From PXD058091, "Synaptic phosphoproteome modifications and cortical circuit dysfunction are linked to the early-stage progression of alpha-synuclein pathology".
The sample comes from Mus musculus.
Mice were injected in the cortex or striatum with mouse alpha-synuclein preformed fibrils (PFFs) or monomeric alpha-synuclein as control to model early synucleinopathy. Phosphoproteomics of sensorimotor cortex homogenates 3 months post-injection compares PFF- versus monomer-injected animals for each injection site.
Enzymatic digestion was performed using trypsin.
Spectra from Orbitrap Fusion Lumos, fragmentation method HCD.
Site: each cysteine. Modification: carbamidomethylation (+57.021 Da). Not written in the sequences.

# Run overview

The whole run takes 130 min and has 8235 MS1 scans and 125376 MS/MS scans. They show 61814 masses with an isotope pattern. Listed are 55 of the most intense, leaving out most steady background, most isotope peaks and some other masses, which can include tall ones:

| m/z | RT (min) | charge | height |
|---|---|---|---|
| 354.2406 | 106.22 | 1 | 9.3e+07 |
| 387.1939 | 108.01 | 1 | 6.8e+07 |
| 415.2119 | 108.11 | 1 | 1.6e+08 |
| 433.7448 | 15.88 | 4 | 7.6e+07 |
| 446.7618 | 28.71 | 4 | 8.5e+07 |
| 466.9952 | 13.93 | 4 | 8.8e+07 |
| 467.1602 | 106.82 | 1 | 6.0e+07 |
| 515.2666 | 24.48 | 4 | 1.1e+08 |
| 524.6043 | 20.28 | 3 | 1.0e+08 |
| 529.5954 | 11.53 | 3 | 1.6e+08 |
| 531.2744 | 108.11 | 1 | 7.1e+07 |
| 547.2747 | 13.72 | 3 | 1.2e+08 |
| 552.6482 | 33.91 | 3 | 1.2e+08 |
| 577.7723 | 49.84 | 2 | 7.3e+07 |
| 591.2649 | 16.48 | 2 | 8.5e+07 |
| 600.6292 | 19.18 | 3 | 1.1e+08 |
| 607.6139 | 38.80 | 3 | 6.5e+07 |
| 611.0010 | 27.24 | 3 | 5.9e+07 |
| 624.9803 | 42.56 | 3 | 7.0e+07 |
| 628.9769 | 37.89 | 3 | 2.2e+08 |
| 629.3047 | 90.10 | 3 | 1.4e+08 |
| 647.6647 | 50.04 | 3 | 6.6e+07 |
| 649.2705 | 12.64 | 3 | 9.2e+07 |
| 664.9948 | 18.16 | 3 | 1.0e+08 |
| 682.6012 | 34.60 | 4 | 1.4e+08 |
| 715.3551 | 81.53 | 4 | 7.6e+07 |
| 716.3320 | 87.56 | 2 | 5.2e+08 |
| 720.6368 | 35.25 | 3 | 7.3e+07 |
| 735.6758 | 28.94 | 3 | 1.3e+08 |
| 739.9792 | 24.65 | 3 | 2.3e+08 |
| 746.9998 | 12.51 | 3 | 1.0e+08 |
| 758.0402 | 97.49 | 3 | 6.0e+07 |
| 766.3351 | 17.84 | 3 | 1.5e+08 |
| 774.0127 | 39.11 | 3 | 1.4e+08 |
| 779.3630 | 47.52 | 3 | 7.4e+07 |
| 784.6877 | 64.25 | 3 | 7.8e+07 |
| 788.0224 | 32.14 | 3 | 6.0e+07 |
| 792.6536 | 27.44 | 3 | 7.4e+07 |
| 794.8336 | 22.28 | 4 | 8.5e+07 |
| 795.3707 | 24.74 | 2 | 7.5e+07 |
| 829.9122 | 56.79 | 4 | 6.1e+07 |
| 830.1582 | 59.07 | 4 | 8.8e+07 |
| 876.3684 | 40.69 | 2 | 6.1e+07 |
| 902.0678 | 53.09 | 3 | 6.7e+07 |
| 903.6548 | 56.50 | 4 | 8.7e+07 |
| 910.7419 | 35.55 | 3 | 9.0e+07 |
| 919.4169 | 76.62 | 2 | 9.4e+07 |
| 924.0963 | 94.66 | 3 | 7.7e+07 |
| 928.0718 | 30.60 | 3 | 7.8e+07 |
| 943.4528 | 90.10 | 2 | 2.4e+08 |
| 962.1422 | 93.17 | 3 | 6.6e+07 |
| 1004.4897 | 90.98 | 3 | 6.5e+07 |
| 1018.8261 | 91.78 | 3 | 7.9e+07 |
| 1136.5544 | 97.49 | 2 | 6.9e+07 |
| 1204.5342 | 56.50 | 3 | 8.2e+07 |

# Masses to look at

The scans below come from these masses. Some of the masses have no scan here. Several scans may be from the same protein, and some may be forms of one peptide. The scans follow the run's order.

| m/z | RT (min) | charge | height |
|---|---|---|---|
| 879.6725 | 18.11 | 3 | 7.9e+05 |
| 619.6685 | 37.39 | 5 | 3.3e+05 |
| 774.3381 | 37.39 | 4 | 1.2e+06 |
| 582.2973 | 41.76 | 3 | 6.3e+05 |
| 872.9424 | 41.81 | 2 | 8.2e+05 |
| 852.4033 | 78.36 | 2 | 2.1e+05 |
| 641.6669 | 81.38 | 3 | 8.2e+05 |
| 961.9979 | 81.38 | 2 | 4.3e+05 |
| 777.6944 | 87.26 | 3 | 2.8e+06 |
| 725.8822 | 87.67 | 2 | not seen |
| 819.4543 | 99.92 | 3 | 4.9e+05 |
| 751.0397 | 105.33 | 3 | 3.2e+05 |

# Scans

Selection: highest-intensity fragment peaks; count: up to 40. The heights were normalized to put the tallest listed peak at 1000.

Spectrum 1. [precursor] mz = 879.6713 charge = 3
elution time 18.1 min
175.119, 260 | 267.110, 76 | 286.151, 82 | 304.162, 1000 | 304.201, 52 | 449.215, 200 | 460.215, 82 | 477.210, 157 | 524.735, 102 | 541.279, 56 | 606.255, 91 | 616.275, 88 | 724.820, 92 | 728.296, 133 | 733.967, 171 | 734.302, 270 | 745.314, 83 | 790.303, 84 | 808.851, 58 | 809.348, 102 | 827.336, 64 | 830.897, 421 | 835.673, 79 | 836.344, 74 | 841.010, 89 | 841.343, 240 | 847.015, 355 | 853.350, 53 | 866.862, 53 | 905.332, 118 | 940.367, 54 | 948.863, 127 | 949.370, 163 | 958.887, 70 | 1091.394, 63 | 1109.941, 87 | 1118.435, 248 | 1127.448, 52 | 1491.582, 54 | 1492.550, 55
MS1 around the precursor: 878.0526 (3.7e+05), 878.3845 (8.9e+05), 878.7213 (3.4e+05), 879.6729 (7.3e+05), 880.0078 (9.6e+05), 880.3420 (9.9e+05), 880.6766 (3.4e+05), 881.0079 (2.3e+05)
Peptide candidates:
1. (pyro)-QLDHES(ph)DDADREDEERSQDER 0.90
Protein: DmX-like protein 2 (Dmxl2, Q8BPN8)
Interpreted peaks:
ion	m/z
y_1	175.119
internal HE	267.110
y_2-H2O	286.151
y_2	304.162
a_4	449.215
y_7²⁺	460.215
b_4	477.210
y_8²⁺	524.735
b_5	606.255
y_5-H2O	616.275
y_11²⁺	724.820
b_7-H3PO4	790.303
y_13-H2O²⁺	808.851
y_13-NH3²⁺	809.348
parent-H3PO4³⁺	847.015
y_14-NH3²⁺	866.862
b_8-H3PO4	905.332
b_10-H3PO4	1091.394
b_19-H3PO4²⁺	1118.435

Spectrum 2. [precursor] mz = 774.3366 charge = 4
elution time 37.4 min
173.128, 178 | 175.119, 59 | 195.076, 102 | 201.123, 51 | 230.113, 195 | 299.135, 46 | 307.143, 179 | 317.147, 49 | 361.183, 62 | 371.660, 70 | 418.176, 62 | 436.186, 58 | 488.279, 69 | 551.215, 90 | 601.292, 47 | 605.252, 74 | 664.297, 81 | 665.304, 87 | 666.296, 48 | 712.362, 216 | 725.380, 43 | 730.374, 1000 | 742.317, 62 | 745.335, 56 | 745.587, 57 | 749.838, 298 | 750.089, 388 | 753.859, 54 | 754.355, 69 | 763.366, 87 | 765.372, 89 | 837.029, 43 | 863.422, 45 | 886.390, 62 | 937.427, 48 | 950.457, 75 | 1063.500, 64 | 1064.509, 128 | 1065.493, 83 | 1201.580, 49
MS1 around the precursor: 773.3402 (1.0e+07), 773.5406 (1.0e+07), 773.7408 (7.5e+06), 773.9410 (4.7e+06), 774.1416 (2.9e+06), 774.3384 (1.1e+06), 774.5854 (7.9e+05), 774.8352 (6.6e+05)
Peptide candidates:
1. MKLDHELS(ph)LDRESEAGTGSSEHEDGER 0.15
2. MKLDHELSLDRES(ph)EAGTGSSEHEDGER 0.15
3. MKLDHELSLDRESEAGTGS(ph)SEHEDGER 0.10
4. MKLDHELSLDRESEAGTGSS(ph)EHEDGER 0.10
Same sequence; the site is what is uncertain.
Protein: DmX-like protein 2 (Dmxl2, Q8BPN8), if the peptide is right
Interpreted peaks (best match):
ion	m/z
y_1	175.119
y_3	361.183
y_6²⁺	371.660
y_5	605.252
y_6	742.317
parent-H3PO4⁴⁺	749.838
parent-H3PO4⁴⁺ isotope	750.089
b_6	754.355
b_20-H3PO4²⁺	1063.500

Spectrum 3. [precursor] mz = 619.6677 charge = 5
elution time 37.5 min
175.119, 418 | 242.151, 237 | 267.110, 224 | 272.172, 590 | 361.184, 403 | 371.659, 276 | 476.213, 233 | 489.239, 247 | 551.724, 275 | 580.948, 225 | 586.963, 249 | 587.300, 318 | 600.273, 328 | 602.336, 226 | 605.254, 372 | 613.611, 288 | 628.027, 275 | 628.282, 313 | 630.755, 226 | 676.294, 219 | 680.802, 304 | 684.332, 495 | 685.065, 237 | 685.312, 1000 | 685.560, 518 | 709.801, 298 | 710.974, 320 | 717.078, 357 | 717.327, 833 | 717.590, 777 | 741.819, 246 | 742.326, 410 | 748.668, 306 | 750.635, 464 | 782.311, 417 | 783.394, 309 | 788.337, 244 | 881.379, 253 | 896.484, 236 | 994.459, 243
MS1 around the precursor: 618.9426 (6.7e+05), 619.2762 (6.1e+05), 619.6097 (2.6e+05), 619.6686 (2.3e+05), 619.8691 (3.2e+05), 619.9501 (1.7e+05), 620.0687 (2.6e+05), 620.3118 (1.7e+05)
Peptide candidates:
1. MKLDHELS(ph)LDRESEAGTGSSEHEDGER 0.45
2. MKLDHELSLDRES(ph)EAGTGSSEHEDGER 0.40
Same sequence; the site is what is uncertain.
Protein: DmX-like protein 2 (Dmxl2, Q8BPN8)
Interpreted peaks (best match):
ion	m/z
y_1	175.119
y_3	361.184
y_6²⁺	371.659
y_4	476.213
y_10²⁺	551.724
y_5	605.254
y_12²⁺	630.755

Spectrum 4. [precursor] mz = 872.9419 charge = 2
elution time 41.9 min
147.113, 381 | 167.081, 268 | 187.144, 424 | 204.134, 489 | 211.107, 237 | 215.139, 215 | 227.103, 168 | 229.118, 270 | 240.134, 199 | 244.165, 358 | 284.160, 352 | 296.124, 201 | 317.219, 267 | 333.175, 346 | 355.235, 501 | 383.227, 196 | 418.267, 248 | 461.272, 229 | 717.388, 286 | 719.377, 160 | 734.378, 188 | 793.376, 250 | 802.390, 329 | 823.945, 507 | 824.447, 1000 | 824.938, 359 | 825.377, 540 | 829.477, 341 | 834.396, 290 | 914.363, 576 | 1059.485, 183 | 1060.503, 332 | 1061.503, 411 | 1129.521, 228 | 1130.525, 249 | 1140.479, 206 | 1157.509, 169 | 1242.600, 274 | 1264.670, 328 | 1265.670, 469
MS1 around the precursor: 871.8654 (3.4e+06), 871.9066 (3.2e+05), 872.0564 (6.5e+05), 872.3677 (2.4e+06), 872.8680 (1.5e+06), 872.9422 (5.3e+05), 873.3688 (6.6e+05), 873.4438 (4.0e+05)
Peptide candidates:
1. TIS(ph)VSGSTAKDTVTIGK 0.80
2. T(ph)ISVSGSTAKDTVTIGK 0.05
Same sequence; the site is what is uncertain.
Protein: DmX-like protein 2 (Dmxl2, Q8BPN8)
Interpreted peaks (best match):
ion	m/z
y_1	147.113
a_2	187.144
y_2	204.134
b_2	215.139
b_3-H3PO4	284.160
y_3	317.219
b_4-H3PO4	383.227
y_4	418.267
parent-H3PO4²⁺	823.945
parent-H3PO4²⁺ isotope	824.447
y_13	1264.670
y_13 isotope	1265.670

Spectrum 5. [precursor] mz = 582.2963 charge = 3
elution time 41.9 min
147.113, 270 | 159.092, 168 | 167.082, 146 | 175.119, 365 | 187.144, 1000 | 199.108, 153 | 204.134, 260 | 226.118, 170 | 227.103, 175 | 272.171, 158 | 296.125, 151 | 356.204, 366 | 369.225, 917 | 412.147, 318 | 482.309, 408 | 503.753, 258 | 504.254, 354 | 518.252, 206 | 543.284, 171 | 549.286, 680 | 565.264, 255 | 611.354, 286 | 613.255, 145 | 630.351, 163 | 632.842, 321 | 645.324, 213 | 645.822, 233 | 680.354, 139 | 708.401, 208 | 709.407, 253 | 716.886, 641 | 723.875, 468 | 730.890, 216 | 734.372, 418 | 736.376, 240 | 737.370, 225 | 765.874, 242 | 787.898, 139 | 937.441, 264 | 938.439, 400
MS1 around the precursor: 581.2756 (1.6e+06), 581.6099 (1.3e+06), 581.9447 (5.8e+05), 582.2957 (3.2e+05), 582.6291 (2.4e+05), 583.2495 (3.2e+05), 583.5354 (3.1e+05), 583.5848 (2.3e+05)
Peptide candidates:
1. TIS(ph)VSGSTAKDTVTIGK 0.75
2. TISVSGSTAKDT(ph)VTIGK 0.05
Same sequence; the site is what is uncertain.
Protein: DmX-like protein 2 (Dmxl2, Q8BPN8), if the peptide is right
Interpreted peaks (best match):
ion	m/z
y_1	147.113
a_2	187.144
y_2	204.134
y_13²⁺	632.842
y_15-H3PO4²⁺	716.886
y_15²⁺	765.874

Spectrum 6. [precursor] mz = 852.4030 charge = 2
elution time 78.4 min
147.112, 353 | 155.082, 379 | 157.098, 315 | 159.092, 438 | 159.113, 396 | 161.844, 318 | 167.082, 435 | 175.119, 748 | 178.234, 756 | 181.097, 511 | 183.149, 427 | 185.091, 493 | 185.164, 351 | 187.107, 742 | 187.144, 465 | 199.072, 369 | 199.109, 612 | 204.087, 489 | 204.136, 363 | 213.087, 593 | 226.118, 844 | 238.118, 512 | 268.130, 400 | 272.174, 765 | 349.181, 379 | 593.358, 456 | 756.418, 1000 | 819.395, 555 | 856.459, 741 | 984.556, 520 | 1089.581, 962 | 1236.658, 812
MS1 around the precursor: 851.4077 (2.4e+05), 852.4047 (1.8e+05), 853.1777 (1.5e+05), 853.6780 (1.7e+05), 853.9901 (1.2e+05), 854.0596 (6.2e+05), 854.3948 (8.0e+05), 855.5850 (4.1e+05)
Peptide candidates:
1. AS(ph)TQFSFVYLAHPR 0.60
2. AST(ph)QFSFVYLAHPR 0.30
Same sequence; the site is what is uncertain.
Protein: DmX-like protein 2 (Dmxl2, Q8BPN8)
Interpreted peaks (best match):
ion	m/z
y_1	175.119
y_2	272.174
y_5	593.358
y_6	756.418
y_9	1089.581
y_10	1236.658

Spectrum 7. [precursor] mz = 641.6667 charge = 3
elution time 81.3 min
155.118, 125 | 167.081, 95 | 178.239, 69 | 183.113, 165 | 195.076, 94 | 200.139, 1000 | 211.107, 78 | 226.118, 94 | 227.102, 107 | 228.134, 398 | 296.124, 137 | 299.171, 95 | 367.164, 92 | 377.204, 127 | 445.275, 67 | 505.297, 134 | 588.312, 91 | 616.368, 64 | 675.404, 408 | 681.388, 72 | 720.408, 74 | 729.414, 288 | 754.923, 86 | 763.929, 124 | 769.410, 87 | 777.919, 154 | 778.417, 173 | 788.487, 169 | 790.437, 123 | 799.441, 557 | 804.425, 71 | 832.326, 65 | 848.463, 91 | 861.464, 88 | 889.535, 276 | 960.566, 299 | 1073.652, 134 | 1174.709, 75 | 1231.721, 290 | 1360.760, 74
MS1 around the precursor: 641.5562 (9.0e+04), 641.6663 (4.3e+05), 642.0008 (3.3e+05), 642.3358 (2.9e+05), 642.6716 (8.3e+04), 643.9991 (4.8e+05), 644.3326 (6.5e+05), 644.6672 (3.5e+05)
Peptide candidates:
1. NLAS(ph)PEGTLATLGLKTEK 0.99
Protein: DmX-like protein 2 (Dmxl2, Q8BPN8)
Interpreted peaks:
ion	m/z
a_2	200.139
b_2-NH3	211.107
internal PE	227.102
b_2	228.134
b_3	299.171
y_3	377.204
y_8²⁺	445.275
y_4	505.297
y_12²⁺	616.368
y_6	675.404
y_14-H2O²⁺	720.408
y_14²⁺	729.414
y_15-H3PO4²⁺	763.929
y_7	788.487
y_16-H3PO4²⁺	799.441
b_8-H2O	832.326
y_8	889.535
y_9	960.566
y_10	1073.652
y_11	1174.709
y_12	1231.721
y_13	1360.760

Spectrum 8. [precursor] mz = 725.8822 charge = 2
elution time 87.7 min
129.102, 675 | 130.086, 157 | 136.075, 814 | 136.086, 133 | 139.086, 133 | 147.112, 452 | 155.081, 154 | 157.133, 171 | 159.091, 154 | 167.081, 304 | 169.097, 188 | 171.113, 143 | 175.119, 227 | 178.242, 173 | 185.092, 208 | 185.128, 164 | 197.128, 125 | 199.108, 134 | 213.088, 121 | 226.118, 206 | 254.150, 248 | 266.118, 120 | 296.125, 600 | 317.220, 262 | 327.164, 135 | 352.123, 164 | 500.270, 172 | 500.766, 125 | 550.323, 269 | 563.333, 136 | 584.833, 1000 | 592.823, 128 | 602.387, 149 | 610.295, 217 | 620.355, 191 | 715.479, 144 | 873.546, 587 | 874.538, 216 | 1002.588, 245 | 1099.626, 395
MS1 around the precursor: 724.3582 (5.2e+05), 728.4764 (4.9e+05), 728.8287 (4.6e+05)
Peptide candidates:
1. LAS(ph)PEGTLATLGLK 0.99
Protein: DmX-like protein 2 (Dmxl2, Q8BPN8)
Interpreted peaks:
ion	m/z
y_1-H2O	129.102
y_1-NH3	130.086
y_1	147.112
a_2	157.133
internal LG	171.113
b_2	185.128
b_3-H3PO4	254.150
y_3	317.220
b_3	352.123
y_11²⁺	550.323
y_12-H3PO4²⁺	584.833
y_6	602.387
y_13-H3PO4²⁺	620.355
y_7	715.479
y_9	873.546
y_10	1002.588
y_11	1099.626

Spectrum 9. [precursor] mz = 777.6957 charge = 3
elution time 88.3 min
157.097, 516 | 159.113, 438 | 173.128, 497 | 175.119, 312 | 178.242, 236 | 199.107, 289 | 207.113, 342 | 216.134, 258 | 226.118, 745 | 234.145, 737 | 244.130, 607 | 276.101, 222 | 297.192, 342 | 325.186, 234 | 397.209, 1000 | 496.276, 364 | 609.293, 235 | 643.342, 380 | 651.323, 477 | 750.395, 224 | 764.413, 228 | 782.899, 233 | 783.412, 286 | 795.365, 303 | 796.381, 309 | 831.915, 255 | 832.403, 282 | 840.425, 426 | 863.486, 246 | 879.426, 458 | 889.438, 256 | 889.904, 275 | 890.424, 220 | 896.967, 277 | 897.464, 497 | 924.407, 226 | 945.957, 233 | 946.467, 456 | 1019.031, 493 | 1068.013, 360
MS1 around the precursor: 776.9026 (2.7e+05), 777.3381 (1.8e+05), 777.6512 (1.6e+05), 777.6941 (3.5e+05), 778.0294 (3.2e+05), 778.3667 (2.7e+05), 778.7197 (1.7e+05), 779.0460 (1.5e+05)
Peptide candidates:
1. VGSVLDSRVS(ph)VDS(ph)NLFVYSK 0.40
2. VGSVLDS(ph)RVS(ph)VDSNLFVYSK 0.25
3. VGSVLDS(ph)RVSVDS(ph)NLFVYSK 0.20
Same sequence; the site is what is uncertain.
Protein: DmX-like protein 2 (Dmxl2, Q8BPN8)
Interpreted peaks (best match):
ion	m/z
b_2	157.097
y_3²⁺	199.107
a_3	216.134
b_3-H2O	226.118
y_2	234.145
b_3	244.130
b_4-H2O	325.186
y_3	397.209
y_4	496.276
y_5	643.342
y_16-H3PO4²⁺	945.957
y_16-H3PO4²⁺ isotope	946.467

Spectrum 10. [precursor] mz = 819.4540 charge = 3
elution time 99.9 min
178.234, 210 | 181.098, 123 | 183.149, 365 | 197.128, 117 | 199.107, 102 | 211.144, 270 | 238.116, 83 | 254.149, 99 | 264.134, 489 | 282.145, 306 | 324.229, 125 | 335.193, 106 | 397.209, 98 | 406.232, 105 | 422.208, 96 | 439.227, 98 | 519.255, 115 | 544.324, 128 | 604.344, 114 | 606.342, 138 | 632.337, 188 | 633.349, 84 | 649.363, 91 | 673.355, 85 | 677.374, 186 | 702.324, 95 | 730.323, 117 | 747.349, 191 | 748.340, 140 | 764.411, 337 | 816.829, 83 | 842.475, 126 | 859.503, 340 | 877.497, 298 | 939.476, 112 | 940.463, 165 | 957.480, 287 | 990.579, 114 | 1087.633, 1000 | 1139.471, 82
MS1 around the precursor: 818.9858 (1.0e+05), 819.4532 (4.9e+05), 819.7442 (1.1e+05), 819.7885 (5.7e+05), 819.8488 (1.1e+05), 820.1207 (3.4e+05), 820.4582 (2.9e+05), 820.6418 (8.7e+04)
Peptide candidates:
1. QLQS(ph)PLPLPTTLPLLSASIASTK 0.99
Protein: DmX-like protein 2 (Dmxl2, Q8BPN8)
Interpreted peaks:
ion	m/z
internal PT-H2O	181.098
internal PL-CO	183.149
internal PT	199.107
internal PL	211.144
internal LPL	324.229
y_3	335.193
y_4	406.232
b_4-H3PO4	439.227
y_11²⁺	544.324
y_6	606.342
b_6-H3PO4	649.363
y_7	677.374
b_6-NH3	730.323
b_6	747.349
y_8	764.411
b_8-H3PO4	859.503
y_9	877.497
b_8-H2O	939.476
b_8-NH3	940.463
b_8	957.480
y_10	990.579
y_11	1087.633

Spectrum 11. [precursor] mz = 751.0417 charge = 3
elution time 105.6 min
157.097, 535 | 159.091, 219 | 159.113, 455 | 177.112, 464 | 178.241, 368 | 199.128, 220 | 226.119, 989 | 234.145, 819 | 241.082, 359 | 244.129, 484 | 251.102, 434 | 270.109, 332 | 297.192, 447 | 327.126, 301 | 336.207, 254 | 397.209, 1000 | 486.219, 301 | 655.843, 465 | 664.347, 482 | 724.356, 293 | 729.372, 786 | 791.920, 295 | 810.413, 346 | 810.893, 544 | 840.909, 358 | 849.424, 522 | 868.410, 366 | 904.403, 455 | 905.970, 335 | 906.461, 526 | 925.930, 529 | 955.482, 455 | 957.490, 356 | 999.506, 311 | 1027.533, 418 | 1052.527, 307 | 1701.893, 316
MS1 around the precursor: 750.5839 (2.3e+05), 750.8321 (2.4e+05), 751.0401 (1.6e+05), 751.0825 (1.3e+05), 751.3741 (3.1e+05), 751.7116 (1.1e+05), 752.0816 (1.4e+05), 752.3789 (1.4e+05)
Peptide candidates:
1. VGSVLDSRVS(ph)VDSNLFVYSK 0.60
2. VGSVLDS(ph)RVSVDSNLFVYSK 0.25
Same sequence; the site is what is uncertain.
Protein: DmX-like protein 2 (Dmxl2, Q8BPN8)
Interpreted peaks (best match):
ion	m/z
b_2	157.097
b_3-H2O	226.119
y_2	234.145
b_3	244.129
y_3	397.209
y_14-H3PO4²⁺	791.920
y_14²⁺	840.909
y_15-H3PO4²⁺	849.424
y_16-H3PO4²⁺	905.970
y_8	957.490
y_19-H3PO4²⁺	1027.533

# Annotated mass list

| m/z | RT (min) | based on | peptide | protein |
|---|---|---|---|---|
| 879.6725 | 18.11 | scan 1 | (pyro)-QLDHES(ph)DDADREDEERSQDER | Dmxl2 |
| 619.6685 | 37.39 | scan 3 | MKLDHELS(ph)LDRESEAGTGSSEHEDGER (site uncertain) | Dmxl2 |
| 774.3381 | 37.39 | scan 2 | MKLDHELS(ph)LDRESEAGTGSSEHEDGER (only a guess) | Dmxl2, if the peptide is right |
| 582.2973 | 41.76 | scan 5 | TIS(ph)VSGSTAKDTVTIGK (uncertain) | Dmxl2, if the peptide is right |
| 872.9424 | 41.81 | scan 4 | TIS(ph)VSGSTAKDTVTIGK (site uncertain) | Dmxl2 |
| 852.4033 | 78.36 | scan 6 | AS(ph)TQFSFVYLAHPR (site uncertain) | Dmxl2 |
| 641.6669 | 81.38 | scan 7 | NLAS(ph)PEGTLATLGLKTEK | Dmxl2 |
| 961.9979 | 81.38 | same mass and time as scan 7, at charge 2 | NLAS(ph)PEGTLATLGLKTEK | Dmxl2 |
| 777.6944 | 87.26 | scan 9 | VGSVLDSRVS(ph)VDS(ph)NLFVYSK (site uncertain) | Dmxl2 |
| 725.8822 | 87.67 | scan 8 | LAS(ph)PEGTLATLGLK | Dmxl2 |
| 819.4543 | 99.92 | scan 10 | QLQS(ph)PLPLPTTLPLLSASIASTK | Dmxl2 |
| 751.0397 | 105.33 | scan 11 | VGSVLDSRVS(ph)VDSNLFVYSK (site uncertain) | Dmxl2 |

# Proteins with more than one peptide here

- Scans 1, 3, 4, 6, 7, 8, 9, 10 and 11: 8 peptides of DmX-like protein 2 (Dmxl2, Q8BPN8). These scans cover residues 220-233, 418-438, 444-470, 1132-1151, 1397-1413, 1853-1870 and 2189-2211 of its 3032 residues. Scans 2 and 5 may belong here too.